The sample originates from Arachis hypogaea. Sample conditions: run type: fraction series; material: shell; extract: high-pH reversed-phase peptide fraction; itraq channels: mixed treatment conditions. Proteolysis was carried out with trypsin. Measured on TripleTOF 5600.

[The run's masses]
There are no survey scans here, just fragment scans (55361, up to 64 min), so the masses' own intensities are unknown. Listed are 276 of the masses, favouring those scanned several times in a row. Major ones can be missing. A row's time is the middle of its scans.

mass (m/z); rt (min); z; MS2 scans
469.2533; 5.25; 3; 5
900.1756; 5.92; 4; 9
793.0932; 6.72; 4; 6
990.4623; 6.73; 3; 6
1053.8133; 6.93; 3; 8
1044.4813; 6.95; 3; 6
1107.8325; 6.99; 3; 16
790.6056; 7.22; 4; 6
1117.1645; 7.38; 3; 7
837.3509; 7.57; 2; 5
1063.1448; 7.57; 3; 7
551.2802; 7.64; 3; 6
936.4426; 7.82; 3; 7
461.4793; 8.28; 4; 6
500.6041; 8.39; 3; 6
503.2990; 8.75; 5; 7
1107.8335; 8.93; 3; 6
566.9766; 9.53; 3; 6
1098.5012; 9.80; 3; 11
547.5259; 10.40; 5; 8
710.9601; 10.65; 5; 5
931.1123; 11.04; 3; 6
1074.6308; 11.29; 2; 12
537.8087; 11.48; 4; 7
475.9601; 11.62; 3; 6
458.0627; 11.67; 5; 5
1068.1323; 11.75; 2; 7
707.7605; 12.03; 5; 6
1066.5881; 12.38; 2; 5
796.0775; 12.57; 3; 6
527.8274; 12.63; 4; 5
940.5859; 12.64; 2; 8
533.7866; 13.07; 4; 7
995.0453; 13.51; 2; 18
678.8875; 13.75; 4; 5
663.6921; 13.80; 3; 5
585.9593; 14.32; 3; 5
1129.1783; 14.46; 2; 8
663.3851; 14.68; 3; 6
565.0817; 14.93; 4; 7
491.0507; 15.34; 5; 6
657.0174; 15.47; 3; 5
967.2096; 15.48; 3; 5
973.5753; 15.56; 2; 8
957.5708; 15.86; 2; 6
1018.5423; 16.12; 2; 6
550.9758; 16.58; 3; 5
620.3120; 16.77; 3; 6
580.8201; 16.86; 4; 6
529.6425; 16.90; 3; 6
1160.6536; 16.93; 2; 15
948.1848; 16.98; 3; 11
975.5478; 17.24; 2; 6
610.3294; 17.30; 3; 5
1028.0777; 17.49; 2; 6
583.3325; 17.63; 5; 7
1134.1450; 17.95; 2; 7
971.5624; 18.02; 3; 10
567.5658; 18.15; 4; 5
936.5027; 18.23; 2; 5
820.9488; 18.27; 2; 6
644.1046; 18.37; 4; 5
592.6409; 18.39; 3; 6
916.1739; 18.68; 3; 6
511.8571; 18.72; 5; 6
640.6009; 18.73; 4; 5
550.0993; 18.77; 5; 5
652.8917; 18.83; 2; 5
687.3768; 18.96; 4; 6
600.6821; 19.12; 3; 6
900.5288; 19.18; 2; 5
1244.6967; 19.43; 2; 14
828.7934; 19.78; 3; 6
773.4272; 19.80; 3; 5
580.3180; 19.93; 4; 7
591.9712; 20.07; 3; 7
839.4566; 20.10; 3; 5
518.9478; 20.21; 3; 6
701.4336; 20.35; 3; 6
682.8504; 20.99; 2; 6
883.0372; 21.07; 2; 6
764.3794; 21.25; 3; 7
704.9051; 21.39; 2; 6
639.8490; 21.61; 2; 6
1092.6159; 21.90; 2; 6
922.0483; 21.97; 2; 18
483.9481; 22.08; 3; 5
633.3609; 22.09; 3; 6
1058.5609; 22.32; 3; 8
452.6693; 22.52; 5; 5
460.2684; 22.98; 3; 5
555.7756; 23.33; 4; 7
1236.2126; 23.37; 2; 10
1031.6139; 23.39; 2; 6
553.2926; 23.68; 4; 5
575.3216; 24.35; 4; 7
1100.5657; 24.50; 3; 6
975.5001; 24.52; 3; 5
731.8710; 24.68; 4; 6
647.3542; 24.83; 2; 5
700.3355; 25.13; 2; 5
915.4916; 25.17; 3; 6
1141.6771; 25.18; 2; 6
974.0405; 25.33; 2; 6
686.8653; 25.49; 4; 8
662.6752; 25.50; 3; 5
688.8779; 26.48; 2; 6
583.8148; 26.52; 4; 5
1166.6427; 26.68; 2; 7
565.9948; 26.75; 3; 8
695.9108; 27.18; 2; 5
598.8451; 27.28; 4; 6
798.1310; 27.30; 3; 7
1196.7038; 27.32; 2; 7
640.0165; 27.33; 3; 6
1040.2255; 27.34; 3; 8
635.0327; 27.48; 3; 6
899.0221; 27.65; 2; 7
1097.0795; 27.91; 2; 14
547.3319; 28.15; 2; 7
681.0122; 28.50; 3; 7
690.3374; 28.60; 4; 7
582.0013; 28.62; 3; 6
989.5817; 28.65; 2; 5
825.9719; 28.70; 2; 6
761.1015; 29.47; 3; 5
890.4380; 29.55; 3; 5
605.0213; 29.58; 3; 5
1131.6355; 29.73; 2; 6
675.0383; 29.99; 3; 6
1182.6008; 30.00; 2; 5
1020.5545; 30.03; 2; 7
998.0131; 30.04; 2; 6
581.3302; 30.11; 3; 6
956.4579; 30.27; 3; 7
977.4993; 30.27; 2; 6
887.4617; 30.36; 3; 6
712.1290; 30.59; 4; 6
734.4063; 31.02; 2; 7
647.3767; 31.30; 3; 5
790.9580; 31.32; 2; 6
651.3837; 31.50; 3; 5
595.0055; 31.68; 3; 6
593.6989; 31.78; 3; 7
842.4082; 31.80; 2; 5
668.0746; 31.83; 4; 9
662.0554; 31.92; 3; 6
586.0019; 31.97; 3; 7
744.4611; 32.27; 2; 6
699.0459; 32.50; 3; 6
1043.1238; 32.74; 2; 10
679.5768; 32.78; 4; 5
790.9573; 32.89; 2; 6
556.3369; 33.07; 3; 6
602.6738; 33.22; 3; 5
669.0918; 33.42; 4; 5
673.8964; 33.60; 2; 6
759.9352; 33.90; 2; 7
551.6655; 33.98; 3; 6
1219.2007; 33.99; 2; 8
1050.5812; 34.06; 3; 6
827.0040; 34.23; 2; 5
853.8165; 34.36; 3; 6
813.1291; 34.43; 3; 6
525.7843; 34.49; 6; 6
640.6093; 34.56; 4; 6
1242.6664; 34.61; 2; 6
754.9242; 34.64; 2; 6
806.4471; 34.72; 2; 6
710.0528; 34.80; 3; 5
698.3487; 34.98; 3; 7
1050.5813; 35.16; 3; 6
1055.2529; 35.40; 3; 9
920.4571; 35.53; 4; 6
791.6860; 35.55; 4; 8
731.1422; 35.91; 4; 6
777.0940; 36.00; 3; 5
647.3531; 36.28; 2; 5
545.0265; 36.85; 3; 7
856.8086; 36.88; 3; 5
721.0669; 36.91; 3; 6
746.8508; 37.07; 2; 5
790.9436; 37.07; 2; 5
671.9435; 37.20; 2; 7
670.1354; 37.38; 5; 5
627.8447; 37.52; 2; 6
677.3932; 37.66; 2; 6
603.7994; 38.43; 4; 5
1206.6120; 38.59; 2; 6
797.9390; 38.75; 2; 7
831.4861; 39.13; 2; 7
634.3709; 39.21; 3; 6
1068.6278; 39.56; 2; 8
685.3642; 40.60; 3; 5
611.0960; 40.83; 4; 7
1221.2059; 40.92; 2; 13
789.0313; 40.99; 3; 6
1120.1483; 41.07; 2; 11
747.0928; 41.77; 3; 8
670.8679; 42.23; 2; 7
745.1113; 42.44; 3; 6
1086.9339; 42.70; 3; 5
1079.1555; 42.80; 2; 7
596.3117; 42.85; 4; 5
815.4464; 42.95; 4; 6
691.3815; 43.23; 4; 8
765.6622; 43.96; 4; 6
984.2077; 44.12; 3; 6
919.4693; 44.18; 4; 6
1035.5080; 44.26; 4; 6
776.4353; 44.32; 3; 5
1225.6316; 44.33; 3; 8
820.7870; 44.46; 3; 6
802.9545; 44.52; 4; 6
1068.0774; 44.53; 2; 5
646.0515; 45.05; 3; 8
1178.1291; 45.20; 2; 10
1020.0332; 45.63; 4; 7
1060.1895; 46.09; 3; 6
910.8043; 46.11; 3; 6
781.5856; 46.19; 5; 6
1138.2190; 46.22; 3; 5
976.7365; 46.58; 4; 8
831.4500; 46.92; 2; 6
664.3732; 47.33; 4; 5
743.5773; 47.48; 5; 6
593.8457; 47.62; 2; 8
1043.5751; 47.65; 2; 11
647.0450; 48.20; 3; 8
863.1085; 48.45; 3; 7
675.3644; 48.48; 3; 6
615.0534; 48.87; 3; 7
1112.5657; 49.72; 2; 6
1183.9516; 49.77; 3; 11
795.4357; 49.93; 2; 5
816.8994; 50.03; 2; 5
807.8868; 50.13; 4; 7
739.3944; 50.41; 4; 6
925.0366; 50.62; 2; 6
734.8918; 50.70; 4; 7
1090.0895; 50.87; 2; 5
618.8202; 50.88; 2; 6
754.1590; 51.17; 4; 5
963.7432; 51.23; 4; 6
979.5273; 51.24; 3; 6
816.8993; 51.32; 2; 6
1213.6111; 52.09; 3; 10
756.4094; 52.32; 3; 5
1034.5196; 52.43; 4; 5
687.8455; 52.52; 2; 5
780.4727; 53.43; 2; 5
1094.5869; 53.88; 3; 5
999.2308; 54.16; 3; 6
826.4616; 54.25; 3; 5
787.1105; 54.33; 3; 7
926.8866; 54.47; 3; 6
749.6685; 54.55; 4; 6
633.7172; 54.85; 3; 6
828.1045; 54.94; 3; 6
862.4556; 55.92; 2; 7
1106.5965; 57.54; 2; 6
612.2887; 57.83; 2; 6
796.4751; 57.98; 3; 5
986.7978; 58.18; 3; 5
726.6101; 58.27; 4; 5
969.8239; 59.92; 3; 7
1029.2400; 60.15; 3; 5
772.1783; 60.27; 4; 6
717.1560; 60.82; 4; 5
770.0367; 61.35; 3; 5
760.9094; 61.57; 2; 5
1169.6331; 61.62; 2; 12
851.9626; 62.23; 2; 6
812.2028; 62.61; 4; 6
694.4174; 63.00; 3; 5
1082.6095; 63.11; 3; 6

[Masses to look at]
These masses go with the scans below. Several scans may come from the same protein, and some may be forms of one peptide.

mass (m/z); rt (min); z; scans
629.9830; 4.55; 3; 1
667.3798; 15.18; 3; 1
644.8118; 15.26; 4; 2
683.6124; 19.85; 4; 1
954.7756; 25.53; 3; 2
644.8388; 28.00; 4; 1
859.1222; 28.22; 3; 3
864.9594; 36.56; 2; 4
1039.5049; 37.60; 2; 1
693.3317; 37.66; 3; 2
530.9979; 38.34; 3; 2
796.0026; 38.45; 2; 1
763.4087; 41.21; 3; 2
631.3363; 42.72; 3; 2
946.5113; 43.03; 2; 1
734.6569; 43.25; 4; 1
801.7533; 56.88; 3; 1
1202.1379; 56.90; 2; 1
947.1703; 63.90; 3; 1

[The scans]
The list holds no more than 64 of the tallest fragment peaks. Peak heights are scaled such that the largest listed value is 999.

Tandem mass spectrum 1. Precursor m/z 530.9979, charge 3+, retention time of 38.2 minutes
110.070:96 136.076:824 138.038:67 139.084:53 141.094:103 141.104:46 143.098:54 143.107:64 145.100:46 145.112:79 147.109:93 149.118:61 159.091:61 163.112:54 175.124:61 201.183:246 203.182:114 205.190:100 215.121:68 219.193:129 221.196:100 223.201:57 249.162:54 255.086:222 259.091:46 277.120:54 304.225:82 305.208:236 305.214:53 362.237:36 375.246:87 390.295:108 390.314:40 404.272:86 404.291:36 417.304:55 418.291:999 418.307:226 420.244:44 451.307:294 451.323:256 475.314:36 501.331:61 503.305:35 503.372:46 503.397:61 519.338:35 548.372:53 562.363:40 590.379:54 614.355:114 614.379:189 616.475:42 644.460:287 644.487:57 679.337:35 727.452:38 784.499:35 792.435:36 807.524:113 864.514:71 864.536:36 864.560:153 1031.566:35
Possible sequences: {"(+304.21)-LILYGLYK(+304.21)": "99%"}
From: ACB domain-containing protein (Ahy_Scaffold1g107324, A0A444WVD1)
Peak assignments: 418.29 b1; 136.08 Y immonium; 644.46 b3; 451.32 y1; 614.38 y2; 864.56 b5; 807.52 b4; 390.30 a1; 305.21 intact tag; 616.48 a3; 727.45 y3; 784.50 y4

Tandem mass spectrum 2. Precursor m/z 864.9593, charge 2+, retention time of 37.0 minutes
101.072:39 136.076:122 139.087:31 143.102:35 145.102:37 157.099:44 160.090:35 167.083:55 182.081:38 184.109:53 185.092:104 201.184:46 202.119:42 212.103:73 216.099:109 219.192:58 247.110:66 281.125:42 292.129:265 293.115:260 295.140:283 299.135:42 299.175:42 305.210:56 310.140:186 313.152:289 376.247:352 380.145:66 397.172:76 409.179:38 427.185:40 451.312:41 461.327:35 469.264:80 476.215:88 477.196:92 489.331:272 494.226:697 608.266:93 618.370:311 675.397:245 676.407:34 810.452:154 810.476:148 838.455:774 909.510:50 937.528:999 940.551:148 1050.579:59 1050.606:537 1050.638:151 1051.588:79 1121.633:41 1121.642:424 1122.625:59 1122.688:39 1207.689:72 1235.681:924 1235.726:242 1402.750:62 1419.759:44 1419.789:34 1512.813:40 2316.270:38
Possible sequences: {"(+304.21)-AIEGYVLANPSQY": "75%"}
Peak assignments: 937.53 b6; 1235.68 b9; 838.46 b5; 494.23 y4; 1050.61 b7; 1121.64 b8; 376.25 b1; 618.37 b3; 313.15 int. PSQ; 295.14 int. PSQ-H2O; 489.33 b2; 292.13 y2-H2O; 293.12 y2-NH3; 675.40 b4; 310.14 y2; 136.08 Y immonium; 216.10 int. SQ; 185.09 int. PS; 608.27 y5; 477.20 y4-NH3; 476.22 y4-H2O; 397.17 y3; 212.10 int. NP; 1207.69 a9; 380.15 y3-NH3; 1402.75 b11-NH3; 305.21 intact tag; 167.08 int. PS-H2O; 184.11 int. NP-CO; 299.14 int. NPS; 281.13 int. NPS-H2O; 101.07 Q immonium; 182.08 y1; 1419.79 b11

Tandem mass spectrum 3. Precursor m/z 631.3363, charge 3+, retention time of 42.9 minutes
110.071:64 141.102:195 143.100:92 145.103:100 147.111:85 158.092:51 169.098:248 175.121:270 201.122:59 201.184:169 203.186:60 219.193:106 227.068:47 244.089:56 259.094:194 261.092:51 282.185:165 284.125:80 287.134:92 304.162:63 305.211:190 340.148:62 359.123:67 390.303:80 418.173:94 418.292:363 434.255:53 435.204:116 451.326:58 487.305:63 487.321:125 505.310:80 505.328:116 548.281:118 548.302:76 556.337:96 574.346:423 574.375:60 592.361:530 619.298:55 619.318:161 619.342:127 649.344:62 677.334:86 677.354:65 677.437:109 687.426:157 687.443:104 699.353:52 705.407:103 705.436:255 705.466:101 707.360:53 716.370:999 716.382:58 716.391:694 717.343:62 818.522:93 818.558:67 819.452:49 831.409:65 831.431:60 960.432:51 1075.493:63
Possible sequences: {"(+304.21)-LSSLLNEDPAIMER": "99%"}
From: Dynamin-type G domain-containing protein (Ahy_A03g012897, A0A445DUF4)
Peak assignments: 592.36 b3; 574.35 b3-H2O; 418.29 b1; 175.12 y1; 705.44 b4; 305.21 intact tag; 619.32 y5; 687.43 b4-H2O; 487.32 b2-H2O; 548.28 y4; 435.20 y3; 505.33 b2; 418.17 y3-NH3; 818.52 b5; 287.13 y2-NH3; 390.30 a1; 284.13 int. DPA; 831.41 y7; 304.16 y2; 716.38 y6; 699.35 y6-NH3; 158.09 y1-NH3; 960.43 y8

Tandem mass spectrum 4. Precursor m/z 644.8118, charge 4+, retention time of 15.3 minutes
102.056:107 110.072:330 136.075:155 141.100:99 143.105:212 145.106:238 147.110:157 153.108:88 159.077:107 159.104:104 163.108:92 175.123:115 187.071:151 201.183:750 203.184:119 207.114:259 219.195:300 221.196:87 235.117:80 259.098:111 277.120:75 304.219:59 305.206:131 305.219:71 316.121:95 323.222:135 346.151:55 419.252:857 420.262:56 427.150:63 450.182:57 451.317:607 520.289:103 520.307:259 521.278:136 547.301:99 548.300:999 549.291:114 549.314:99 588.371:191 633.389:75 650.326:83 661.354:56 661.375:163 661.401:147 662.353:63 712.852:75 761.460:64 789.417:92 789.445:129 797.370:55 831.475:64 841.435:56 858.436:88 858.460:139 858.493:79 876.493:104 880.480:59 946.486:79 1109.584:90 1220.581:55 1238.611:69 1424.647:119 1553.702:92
Possible sequences: {"(+304.21)-NELQSFEGEEYDENHK(+304.21)": "99%"}
From: DUF7906 domain-containing protein (Ahy_A05g023431, A0A445D3H3)
Peak assignments: 548.30 b2; 419.25 b1; 451.32 y1; 110.07 H immonium; 520.31 a2; 588.37 y2; 661.38 b3; 136.08 Y immonium; 187.07 int. EG; 858.46 b5-H2O; 789.45 b4; 1424.65 y9; 159.08 int. EG-CO; 1553.70 y10; 946.49 y5; 277.12 int. FE; 633.39 a3; 1238.61 y7; 831.48 y4; 1220.58 y7-H2O

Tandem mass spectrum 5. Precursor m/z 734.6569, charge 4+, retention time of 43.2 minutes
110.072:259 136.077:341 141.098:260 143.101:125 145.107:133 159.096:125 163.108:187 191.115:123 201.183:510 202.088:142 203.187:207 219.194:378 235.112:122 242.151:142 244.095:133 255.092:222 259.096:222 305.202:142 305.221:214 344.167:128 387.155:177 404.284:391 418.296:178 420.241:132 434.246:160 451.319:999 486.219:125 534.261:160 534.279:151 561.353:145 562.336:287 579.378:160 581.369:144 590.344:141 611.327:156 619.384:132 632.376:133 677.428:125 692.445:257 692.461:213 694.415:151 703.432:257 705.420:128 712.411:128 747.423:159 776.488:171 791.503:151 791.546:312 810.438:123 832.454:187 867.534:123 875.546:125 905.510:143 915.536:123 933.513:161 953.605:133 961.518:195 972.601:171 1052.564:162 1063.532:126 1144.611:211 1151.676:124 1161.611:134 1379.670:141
Possible sequences: {"(+304.21)-VLADETQTIEQAGLANSVVIQK(+304.21)": "85%"}
From: Uncharacterized protein (Ahy_A04g021170, A0A445DJL5)
Peak assignments: 451.32 y1; 404.28 b1; 703.43 b4; 692.46 y3; 1144.61 b8-H2O; 933.51 b6; 579.38 y2

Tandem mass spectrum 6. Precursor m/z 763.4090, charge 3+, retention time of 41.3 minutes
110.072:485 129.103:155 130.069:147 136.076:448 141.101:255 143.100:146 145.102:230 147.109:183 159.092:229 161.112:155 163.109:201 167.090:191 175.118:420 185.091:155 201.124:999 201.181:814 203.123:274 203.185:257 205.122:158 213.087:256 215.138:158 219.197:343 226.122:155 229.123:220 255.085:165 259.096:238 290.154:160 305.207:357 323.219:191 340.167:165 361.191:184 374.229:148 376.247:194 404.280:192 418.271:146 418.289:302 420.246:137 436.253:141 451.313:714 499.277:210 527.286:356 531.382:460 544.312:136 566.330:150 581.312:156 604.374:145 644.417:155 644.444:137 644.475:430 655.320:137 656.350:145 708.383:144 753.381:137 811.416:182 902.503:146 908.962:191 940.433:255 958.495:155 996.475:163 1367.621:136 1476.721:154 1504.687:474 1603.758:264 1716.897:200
Possible sequences: {"(+304.21)-LLLPSSGGVEEEEGLSLVR": "40%"}
From: Protein DETOXIFICATION (Ahy_A06g028911, A0A445CS05), if the peptide is right
Peak assignments: 531.38 b2; 644.48 b3; 175.12 y1; 418.29 b1; 644.42 y6; 902.50 y8

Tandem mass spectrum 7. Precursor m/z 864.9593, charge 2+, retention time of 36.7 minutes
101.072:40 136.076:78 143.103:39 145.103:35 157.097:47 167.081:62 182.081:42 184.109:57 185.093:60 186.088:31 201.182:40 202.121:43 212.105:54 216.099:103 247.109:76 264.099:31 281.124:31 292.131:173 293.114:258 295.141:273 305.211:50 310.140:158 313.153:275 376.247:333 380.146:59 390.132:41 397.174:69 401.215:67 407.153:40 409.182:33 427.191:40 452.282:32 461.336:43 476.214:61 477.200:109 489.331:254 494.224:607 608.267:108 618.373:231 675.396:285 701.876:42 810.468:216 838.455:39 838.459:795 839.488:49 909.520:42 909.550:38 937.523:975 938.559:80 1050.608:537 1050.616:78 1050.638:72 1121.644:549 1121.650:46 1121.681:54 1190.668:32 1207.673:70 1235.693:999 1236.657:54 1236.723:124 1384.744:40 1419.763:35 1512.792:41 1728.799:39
Possible sequences: {"(+304.21)-AIEGYVLANPSQY": "75%"}
Peak assignments: 1235.69 b9; 937.52 b6; 838.46 b5; 494.22 y4; 376.25 b1; 675.40 b4; 313.15 int. PSQ; 295.14 int. PSQ-H2O; 293.11 y2-NH3; 489.33 b2; 618.37 b3; 810.47 a5; 292.13 y2-H2O; 310.14 y2; 477.20 y4-NH3; 608.27 y5; 216.10 int. SQ; 136.08 Y immonium; 1050.62 b7; 397.17 y3; 167.08 int. PS-H2O; 476.21 y4-H2O; 185.09 int. PS; 380.15 y3-NH3; 305.21 intact tag; 157.10 int. PS-CO; 1121.65 b8; 461.34 a2; 182.08 y1; 427.19 int. NPSQ; 101.07 Q immonium; 1419.76 b11; 186.09 int. AN

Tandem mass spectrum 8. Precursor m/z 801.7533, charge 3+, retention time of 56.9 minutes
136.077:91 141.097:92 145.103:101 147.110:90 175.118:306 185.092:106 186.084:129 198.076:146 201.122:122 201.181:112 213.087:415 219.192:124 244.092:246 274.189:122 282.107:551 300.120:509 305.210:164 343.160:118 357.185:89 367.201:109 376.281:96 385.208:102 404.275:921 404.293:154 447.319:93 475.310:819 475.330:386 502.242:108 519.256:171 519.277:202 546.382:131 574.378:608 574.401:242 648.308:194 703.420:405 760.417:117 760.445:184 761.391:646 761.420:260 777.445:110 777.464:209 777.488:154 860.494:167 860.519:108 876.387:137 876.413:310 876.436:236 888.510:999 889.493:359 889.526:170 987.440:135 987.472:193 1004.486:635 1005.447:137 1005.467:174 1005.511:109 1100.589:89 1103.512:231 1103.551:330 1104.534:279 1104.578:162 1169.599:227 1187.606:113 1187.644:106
Possible sequences: {"(+304.21)-VAVEGQPDSIVQDIENMVR": "99%"}
From: Dynamin-type G domain-containing protein (Ahy_A03g012897, A0A445DUF4)
Peak assignments: 888.51 b6; 404.28 b1; 475.31 b2; 761.39 y6; 1004.49 y8; 574.38 b3; 213.09 int. PD; 703.42 b4; 1103.55 y9; 876.41 y7; 175.12 y1; 244.09 int. QD; 1169.60 b9-H2O; 519.28 y4; 648.31 y5; 987.47 y8-NH3; 760.45 b5; 305.21 intact tag; 546.38 a3; 186.08 int. GQ; 201.12 int. SI; 274.19 y2; 343.16 int. VQD; 1187.61 b9; 502.24 y4-NH3; 185.09 int. PD-CO; 376.28 a1; 447.32 a2; 1100.59 b8

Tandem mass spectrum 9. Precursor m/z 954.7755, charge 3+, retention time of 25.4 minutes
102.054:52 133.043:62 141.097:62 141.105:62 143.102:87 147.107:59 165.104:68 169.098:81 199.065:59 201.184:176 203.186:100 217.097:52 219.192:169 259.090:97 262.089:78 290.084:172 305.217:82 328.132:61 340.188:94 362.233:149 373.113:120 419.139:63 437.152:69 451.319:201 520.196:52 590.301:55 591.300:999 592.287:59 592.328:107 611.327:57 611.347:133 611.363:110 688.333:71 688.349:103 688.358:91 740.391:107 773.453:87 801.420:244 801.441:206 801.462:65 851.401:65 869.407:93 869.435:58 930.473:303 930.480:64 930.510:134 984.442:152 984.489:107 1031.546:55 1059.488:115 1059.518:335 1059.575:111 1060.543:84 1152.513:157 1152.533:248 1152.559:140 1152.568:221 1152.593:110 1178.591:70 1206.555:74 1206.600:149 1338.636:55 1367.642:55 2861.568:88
Possible sequences: {"(+304.21)-GGGDPLEEFC(+57.02)ETNPADEEC(+57.02)K(+304.21)": "99%"}
From: Glyceraldehyde-3-phosphate dehydrogenase (Ahy_A07g034900, A0A445CD15)
Peak assignments: 591.30 b4; 1059.52 b8; 801.44 b6; 451.32 y1; 984.44 y5; 362.23 b1; 1206.60 b9; 1152.56 y7; 611.35 y2; 740.39 y3; 340.19 int. PLE; 688.36 b5; 437.15 int. EFC(+57.02); 930.48 b7; 419.14 int. EFC(+57.02)-H2O; 133.04 C(cam) immonium; 869.44 y4; 1367.64 y9; 102.05 E immonium

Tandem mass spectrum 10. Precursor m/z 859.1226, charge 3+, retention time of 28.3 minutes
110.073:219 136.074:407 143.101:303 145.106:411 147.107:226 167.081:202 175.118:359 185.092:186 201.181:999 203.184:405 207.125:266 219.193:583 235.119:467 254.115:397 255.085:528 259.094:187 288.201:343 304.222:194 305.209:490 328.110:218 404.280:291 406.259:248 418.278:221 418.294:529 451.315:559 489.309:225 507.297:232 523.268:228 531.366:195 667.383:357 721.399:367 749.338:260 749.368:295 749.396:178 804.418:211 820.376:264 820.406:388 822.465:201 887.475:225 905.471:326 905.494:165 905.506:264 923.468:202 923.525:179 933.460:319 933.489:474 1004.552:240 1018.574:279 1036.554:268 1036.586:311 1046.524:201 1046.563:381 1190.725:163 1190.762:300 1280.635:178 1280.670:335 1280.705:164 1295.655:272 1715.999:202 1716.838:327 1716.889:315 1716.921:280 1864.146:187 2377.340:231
Possible sequences: {"(+304.21)-LITEADGYQPHLIAPEQGYR": "90%"}
From: Dynamin-type G domain-containing protein (Ahy_A03g012897, A0A445DUF4)
Peak assignments: 418.29 b1; 305.21 intact tag; 933.49 y8; 136.07 Y immonium; 820.41 y7; 1046.56 y9; 175.12 y1; 1280.67 y11; 749.37 y6; 1295.66 b9; 1004.55 b7; 523.27 y4; 110.07 H immonium; 905.49 b14-NH3++

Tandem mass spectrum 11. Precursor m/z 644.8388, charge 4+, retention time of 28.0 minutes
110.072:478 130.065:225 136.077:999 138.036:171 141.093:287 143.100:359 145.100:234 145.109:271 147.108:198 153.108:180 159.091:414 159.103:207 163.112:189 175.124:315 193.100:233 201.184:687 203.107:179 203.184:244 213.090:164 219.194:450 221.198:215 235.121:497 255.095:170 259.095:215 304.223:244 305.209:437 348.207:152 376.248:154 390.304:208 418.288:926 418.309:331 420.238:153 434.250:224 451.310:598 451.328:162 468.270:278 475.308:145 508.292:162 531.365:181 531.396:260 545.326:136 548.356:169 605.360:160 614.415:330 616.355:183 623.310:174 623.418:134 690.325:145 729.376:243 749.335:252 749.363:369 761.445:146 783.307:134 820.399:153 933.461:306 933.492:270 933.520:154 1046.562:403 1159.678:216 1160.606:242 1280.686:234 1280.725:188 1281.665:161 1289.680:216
Possible sequences: {"(+304.21)-LITEADGYQPHLIAPEQGYR selected as M+1": "65%", "(+304.21)-LITEADGYQ(+0.98)PHLIAPEQGYR": "10%"}
A deamidated peptide is hard to tell from a heavier isotope of the unmodified one.
From: Dynamin-type G domain-containing protein (Ahy_A03g012897, A0A445DUF4), if the peptide is right
Peak assignments (first sequence): 136.08 Y immonium; 110.07 H immonium; 1046.56 y9; 749.36 y6; 614.42 b3-H2O; 933.49 y8; 1280.69 y11; 390.30 a1; 820.40 y7

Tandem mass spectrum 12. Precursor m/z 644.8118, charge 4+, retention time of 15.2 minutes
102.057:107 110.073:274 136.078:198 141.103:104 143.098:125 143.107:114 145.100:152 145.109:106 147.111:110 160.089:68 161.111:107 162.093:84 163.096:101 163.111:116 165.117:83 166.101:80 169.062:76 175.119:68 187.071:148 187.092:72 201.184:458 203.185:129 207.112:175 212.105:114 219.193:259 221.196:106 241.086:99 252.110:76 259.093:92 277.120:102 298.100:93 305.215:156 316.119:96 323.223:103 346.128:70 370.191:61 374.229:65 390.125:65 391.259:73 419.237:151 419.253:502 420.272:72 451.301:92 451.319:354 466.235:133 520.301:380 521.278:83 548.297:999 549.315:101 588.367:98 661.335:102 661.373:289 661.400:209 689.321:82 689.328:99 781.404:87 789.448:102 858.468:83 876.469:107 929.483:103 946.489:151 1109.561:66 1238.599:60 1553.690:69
Same precursor as scan 4 and at about the same time. Shared peaks include scan 4's b2, b3, b4, y1, y2, y5, y7 and y10.
Possible sequences: {"(+304.21)-NELQSFEGEEYDENHK(+304.21)": "99%"}
From: DUF7906 domain-containing protein (Ahy_A05g023431, A0A445D3H3)
Peak assignments: 548.30 b2; 419.25 b1; 520.30 a2; 451.32 y1; 661.37 b3; 110.07 H immonium; 136.08 Y immonium; 305.22 intact tag; 946.49 y5; 187.07 int. EG; 876.47 b5; 277.12 int. FE; 789.45 b4; 588.37 y2; 259.09 int. EE; 858.47 b5-H2O; 169.06 int. EG-H2O; 252.11 int. NH; 391.26 a1; 1553.69 y10; 1109.56 y6; 1238.60 y7

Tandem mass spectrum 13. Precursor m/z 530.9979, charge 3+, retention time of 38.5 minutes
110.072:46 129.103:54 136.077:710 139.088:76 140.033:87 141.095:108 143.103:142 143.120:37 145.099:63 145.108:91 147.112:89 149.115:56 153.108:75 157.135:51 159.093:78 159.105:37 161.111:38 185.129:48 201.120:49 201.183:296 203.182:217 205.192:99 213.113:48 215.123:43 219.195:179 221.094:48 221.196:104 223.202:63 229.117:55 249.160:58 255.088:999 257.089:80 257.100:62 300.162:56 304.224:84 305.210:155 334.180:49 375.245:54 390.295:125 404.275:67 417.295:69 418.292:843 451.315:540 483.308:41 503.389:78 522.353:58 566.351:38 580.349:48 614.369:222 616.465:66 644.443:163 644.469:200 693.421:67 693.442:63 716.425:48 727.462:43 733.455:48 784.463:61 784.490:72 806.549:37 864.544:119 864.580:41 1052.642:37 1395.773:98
Same precursor as scan 1 and at about the same time. Shared peaks include scan 1's b1, b3, b5, y1, y2, y3 and y4.
Possible sequences: {"(+304.21)-LILYGLYK(+304.21)": "98%"}
From: ACB domain-containing protein (Ahy_Scaffold1g107324, A0A444WVD1)
Peak assignments: 418.29 b1; 136.08 Y immonium; 451.32 y1; 614.37 y2; 644.47 b3; 305.21 intact tag; 390.30 a1; 864.54 b5; 503.39 a2; 784.49 y4; 616.47 a3; 727.46 y3

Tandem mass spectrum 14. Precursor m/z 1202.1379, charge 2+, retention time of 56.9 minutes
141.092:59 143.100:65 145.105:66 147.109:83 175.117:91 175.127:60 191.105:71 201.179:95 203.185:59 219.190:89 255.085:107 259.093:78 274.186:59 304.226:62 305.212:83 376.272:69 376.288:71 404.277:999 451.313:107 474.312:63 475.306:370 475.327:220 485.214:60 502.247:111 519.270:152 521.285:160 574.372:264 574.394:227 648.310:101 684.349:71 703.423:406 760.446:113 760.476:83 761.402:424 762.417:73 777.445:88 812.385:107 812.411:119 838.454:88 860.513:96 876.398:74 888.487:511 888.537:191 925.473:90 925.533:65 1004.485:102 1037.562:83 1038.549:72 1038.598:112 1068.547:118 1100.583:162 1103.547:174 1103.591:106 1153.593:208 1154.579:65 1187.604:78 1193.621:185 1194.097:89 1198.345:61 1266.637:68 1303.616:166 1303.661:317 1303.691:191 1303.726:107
Same neutral mass as scan 8, at another charge and at about the same time. Recurring here: scan 8's b9, y1, y2, y4, y5, y6, y8 and y9.
Possible sequences: {"(+304.21)-VAVEGQPDSIVQDIENMVR": "99%"}
From: Dynamin-type G domain-containing protein (Ahy_A03g012897, A0A445DUF4)
Peak assignments: 404.28 b1; 761.40 y6; 703.42 b4; 1303.66 y11; 574.39 b3; 475.33 b2; 1193.62 precursor-NH3++; 1103.55 y9; 1100.58 b8; 519.27 y4; 760.45 b5; 502.25 y4-NH3; 1004.49 y8; 648.31 y5; 175.12 y1; 305.21 intact tag; 1187.60 b9; 376.29 a1; 274.19 y2

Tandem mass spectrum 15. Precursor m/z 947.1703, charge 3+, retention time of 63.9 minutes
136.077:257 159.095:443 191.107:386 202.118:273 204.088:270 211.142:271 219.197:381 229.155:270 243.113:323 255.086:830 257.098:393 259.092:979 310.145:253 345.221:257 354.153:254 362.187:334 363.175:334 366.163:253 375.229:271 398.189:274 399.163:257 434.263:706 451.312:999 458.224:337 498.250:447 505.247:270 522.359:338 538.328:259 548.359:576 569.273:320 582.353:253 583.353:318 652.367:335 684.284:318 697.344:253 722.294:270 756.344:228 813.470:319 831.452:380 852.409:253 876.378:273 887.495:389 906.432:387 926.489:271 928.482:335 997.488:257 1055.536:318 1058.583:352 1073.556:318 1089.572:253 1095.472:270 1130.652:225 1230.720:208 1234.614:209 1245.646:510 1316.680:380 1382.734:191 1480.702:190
Possible sequences: no reliable match

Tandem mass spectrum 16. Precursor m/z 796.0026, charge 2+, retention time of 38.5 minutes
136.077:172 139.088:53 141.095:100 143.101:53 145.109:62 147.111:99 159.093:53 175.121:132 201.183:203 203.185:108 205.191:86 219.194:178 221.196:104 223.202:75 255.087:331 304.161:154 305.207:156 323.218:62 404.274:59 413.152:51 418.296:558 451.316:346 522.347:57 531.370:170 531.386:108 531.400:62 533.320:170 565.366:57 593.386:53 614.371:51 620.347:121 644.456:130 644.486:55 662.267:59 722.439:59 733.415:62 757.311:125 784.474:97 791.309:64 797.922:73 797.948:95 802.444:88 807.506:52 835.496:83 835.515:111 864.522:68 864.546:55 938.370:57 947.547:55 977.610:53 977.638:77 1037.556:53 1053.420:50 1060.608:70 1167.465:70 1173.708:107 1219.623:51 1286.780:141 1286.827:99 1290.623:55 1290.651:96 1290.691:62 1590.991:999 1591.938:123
The same neutral mass as scan 1, at another charge and at about the same time. Recurring here: that scan's b1, b3, b5, y1 and y2.
Possible sequences: {"(+304.21)-LILYGLYK(+304.21)": "98%"}
From: ACB domain-containing protein (Ahy_Scaffold1g107324, A0A444WVD1)
Peak assignments: 1590.99 precursor; 418.30 b1; 451.32 y1; 136.08 Y immonium; 644.46 b3; 531.39 b2; 1173.71 y7; 784.47 y4; 977.64 b6; 864.55 b5; 947.55 y5; 614.37 y2

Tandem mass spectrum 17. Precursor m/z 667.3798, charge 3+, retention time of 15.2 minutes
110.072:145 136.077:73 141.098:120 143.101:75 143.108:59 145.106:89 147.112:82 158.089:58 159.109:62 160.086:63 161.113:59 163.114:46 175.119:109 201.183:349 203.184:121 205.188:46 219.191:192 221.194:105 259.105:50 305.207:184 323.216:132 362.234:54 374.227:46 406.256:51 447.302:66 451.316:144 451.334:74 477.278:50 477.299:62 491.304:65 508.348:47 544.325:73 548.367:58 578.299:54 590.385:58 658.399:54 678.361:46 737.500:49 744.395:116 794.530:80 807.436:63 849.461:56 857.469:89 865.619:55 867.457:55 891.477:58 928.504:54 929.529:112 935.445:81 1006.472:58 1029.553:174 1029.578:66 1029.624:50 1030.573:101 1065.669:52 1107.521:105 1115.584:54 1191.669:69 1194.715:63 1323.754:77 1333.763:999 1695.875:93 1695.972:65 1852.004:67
Possible sequences: {"(+304.21)-K(+304.21)GVTAEEVNAAFR": "90%"}
From: Glyceraldehyde-3-phosphate dehydrogenase (Ahy_A07g034900, A0A445CD15)
Peak assignments: 305.21 intact tag; 175.12 y1; 1107.52 y10; 935.45 y8; 794.53 b2; 1323.75 b7; 447.30 b3++; 1194.72 b6; 158.09 y1-NH3; 1006.47 y9; 865.62 a3; 578.30 y5; 1065.67 b5; 737.50 b1

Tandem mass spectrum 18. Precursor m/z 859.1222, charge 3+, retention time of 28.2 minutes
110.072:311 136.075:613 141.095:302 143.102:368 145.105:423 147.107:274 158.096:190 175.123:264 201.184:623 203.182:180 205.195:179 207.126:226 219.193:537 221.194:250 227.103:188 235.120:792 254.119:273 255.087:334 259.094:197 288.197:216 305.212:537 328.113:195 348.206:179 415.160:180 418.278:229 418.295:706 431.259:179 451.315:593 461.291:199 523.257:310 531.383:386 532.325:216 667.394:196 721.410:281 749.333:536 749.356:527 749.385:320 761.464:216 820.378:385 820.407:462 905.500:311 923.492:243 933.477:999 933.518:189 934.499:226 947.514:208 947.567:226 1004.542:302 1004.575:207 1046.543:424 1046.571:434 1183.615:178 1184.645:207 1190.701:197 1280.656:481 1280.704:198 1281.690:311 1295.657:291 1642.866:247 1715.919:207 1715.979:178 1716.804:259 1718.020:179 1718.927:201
The same precursor as scan 10 and at about the same time. Shared peaks include that scan's b7, b9, y4, y6, y7, y8, y9 and y11.
Possible sequences: {"(+304.21)-LITEADGYQPHLIAPEQGYR": "99%"}
From: Dynamin-type G domain-containing protein (Ahy_A03g012897, A0A445DUF4)
Peak assignments: 933.48 y8; 418.30 b1; 136.08 Y immonium; 305.21 intact tag; 749.36 y6; 1280.66 y11; 820.41 y7; 1046.57 y9; 531.38 b2; 110.07 H immonium; 905.50 b14-NH3++; 523.26 y4; 1004.54 b7; 1295.66 b9; 1642.87 b12; 761.46 b4; 532.33 int. PHLIA; 1183.62 y10

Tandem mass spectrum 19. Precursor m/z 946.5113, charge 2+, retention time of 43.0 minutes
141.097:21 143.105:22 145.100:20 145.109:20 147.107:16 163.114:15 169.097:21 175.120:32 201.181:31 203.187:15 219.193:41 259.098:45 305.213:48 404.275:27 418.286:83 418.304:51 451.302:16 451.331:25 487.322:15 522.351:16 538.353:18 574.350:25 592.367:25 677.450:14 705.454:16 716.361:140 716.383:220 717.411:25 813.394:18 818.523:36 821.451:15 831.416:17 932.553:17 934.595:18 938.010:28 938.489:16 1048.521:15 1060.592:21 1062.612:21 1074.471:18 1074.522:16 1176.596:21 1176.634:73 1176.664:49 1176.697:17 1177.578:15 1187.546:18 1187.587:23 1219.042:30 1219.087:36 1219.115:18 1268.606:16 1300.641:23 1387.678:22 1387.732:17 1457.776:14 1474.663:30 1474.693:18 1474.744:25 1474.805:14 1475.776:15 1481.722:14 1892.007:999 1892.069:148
Same neutral mass as scan 3, in a different charge state and at about the same time. Shared peaks include that scan's b3, b5, y1, y6 and y7.
Possible sequences: {"(+304.21)-LSSLLNEDPAIMER": "99%"}
From: Dynamin-type G domain-containing protein (Ahy_A03g012897, A0A445DUF4)
Peak assignments: 716.38 y6; 1176.63 b8; 418.30 b1; 305.21 intact tag; 818.52 b5; 175.12 y1; 938.01 precursor-NH3++; 592.37 b3; 574.35 b3-H2O; 1474.74 y13; 1300.64 y11; 1187.59 y10; 1387.68 y12; 1074.47 y9; 813.39 y7-H2O; 831.42 y7; 932.55 b6; 705.45 b4; 487.32 b2-H2O; 677.45 a4

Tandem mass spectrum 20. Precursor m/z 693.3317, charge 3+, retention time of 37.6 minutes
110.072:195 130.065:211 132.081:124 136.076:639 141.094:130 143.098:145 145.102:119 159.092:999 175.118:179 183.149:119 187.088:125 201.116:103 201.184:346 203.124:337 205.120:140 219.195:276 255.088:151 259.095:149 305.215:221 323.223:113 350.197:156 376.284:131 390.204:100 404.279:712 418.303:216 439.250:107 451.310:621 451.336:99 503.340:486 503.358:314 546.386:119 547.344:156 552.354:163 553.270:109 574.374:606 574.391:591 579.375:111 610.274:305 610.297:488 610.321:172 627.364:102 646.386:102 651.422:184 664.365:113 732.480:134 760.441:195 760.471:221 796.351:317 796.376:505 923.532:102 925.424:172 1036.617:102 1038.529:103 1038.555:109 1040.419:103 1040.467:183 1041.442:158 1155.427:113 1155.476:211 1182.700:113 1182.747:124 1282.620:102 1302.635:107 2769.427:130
Possible sequences: {"(+304.21)-VVAWYDN(+0.98)EWGYSQR": "98%"}
From: Glyceraldehyde-3-phosphate dehydrogenase (Ahy_A07g034900, A0A445CD15)
Peak assignments: 159.09 W immonium; 404.28 b1; 136.08 Y immonium; 574.39 b3; 796.38 y6; 610.30 y5; 503.36 b2; 305.22 intact tag; 760.47 b4; 1155.48 y9; 175.12 y1; 925.42 y7; 376.28 a1; 546.39 a3; 553.27 y4; 1038.56 b6; 923.53 b5; 1282.62 b8; 390.20 y3

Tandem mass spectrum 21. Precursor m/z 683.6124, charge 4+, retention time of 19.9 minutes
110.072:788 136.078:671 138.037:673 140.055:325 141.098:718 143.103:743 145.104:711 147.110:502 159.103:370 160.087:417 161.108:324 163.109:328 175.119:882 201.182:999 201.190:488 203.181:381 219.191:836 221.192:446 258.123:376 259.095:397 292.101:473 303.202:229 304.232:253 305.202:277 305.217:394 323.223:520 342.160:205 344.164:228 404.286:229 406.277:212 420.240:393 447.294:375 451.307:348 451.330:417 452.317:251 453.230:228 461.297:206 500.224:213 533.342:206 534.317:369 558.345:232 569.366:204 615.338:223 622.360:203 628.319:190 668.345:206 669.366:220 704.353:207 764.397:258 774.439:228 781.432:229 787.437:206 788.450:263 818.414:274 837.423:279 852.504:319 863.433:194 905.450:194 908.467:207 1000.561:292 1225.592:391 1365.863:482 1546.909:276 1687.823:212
Possible sequences: {"(+304.21)-VASAEARNNTGGTTPGGVAASVAAAAR": "40%"}
From: Late embryogenesis abundant protein (Ahy_B09g100138, N1NKG9), if the peptide is right
Peak assignments: 175.12 y1; 305.22 intact tag; 159.10 y3++; 1000.56 y12; 558.35 y6; 404.29 b1; 787.44 y9; 863.43 y20-NH3++

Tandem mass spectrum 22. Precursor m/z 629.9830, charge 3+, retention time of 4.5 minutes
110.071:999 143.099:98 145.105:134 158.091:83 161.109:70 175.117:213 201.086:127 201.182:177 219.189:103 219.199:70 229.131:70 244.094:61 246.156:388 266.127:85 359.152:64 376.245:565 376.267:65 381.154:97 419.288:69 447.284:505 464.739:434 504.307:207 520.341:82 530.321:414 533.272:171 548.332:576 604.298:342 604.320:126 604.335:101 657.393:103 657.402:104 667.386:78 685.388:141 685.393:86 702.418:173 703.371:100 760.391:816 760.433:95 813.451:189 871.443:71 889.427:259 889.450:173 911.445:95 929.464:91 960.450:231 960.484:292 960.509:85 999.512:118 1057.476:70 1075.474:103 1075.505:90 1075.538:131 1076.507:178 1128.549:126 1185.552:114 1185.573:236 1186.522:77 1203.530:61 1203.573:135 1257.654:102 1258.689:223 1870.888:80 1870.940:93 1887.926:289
Possible sequences: {"(+304.21)-AATHQDAEGVASAEAR": "99%"}
From: Late embryogenesis abundant protein (Ahy_B09g100138, N1NKG9)
Peak assignments: 110.07 H immonium; 760.39 y8; 548.33 b3; 376.25 b1; 447.28 b2; 464.74 b6++; 530.32 b3-H2O; 246.16 y2; 604.30 y6; 960.48 y10; 1887.93 precursor; 889.43 y9; 1185.57 b9; 175.12 y1; 813.45 b5; 533.27 y5; 1203.57 y12; 201.09 int. AE; 1128.55 b8; 999.51 b7; 1185.55 y12-H2O; 657.39 a4; 703.37 y7; 911.45 b6-NH3; 1075.51 y11; 685.39 b4; 158.09 y1-NH3; 520.34 a3; 667.39 b4-H2O; 1186.52 y12-NH3; 229.13 y2-NH3; 1057.48 y11-H2O; 419.29 a2; 359.15 int. ASAE

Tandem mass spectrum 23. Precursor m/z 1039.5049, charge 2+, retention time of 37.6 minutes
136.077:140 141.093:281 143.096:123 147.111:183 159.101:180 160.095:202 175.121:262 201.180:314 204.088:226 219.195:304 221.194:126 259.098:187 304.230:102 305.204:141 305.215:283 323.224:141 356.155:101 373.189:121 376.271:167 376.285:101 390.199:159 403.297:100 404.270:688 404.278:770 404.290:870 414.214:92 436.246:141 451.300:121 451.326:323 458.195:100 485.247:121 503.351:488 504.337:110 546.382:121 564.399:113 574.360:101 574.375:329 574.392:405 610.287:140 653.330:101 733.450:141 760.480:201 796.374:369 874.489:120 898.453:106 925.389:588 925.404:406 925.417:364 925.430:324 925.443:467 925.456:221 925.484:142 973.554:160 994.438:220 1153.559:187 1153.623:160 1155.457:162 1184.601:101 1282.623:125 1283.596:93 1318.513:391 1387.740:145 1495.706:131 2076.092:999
Same neutral mass as scan 20, at another charge and at about the same time. Recurring here: that scan's b3, b4, b8, y1, y5, y6, y7 and y9.
Possible sequences: {"(+304.21)-VVAWYDN(+0.98)EWGYSQR": "98%"}
From: Glyceraldehyde-3-phosphate dehydrogenase (Ahy_A07g034900, A0A445CD15)
Peak assignments: 404.28 b1; 503.35 b2; 574.39 b3; 1318.51 y10; 796.37 y6; 925.42 y7; 305.22 intact tag; 175.12 y1; 760.48 b4; 1155.46 y9; 136.08 Y immonium; 610.29 y5; 1282.62 b8; 373.19 y3-NH3; 546.38 a3; 376.29 a1

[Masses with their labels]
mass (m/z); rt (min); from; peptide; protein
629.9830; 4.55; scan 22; (+304.21)-AATHQDAEGVASAEAR; Late embryogenesis abundant protein (N1NKG9)
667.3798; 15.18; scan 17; (+304.21)-K(+304.21)GVTAEEVNAAFR; Glyceraldehyde-3-phosphate dehydrogenase (A0A445CD15)
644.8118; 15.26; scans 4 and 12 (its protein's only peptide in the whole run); (+304.21)-NELQSFEGEEYDENHK(+304.21); DUF7906 domain-containing protein (A0A445D3H3) (rests on one peptide)
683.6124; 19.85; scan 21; (+304.21)-VASAEARNNTGGTTPGGVAASVAAAAR (only a guess); Late embryogenesis abundant protein (N1NKG9), if the peptide is right
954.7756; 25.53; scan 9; (+304.21)-GGGDPLEEFC(+57.02)ETNPADEEC(+57.02)K(+304.21); Glyceraldehyde-3-phosphate dehydrogenase (A0A445CD15)
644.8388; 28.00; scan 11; (+304.21)-LITEADGYQPHLIAPEQGYR selected as M+1 (uncertain); Dynamin-type G domain-containing protein (A0A445DUF4), if the peptide is right
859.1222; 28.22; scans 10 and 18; (+304.21)-LITEADGYQPHLIAPEQGYR; Dynamin-type G domain-containing protein (A0A445DUF4)
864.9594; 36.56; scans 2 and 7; (+304.21)-AIEGYVLANPSQY (uncertain); -
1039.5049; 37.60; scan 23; (+304.21)-VVAWYDN(+0.98)EWGYSQR; Glyceraldehyde-3-phosphate dehydrogenase (A0A445CD15)
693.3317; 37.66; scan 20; (+304.21)-VVAWYDN(+0.98)EWGYSQR; Glyceraldehyde-3-phosphate dehydrogenase (A0A445CD15)
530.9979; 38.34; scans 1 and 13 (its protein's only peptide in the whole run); (+304.21)-LILYGLYK(+304.21); ACB domain-containing protein (A0A444WVD1) (rests on one peptide)
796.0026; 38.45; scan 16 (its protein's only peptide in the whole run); (+304.21)-LILYGLYK(+304.21); ACB domain-containing protein (A0A444WVD1) (rests on one peptide)
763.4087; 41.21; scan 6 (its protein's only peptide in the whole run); (+304.21)-LLLPSSGGVEEEEGLSLVR (only a guess); Protein DETOXIFICATION (A0A445CS05), if the peptide is right (rests on one peptide)
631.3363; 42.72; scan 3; (+304.21)-LSSLLNEDPAIMER; Dynamin-type G domain-containing protein (A0A445DUF4)
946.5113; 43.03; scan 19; (+304.21)-LSSLLNEDPAIMER; Dynamin-type G domain-containing protein (A0A445DUF4)
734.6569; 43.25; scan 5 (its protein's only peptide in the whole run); (+304.21)-VLADETQTIEQAGLANSVVIQK(+304.21); Uncharacterized protein (A0A445DJL5) (rests on one peptide)
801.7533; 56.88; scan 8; (+304.21)-VAVEGQPDSIVQDIENMVR; Dynamin-type G domain-containing protein (A0A445DUF4)
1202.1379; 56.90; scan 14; (+304.21)-VAVEGQPDSIVQDIENMVR; Dynamin-type G domain-containing protein (A0A445DUF4)
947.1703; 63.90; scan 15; unknown; -

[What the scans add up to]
- Scans 3, 8, 10, 14, 18 and 19: 3 peptides of Dynamin-type G domain-containing protein (Ahy_A03g012897, A0A445DUF4). These scans cover residues 149-167, 389-408 and 572-585 of its 627 residues. Scan 11 may belong here too.
- Scans 9, 17, 20 and 23: 3 peptides of Glyceraldehyde-3-phosphate dehydrogenase (Ahy_A07g034900, A0A445CD15). These scans cover residues 338-350, 397-410 and 430-449 of its 452 residues.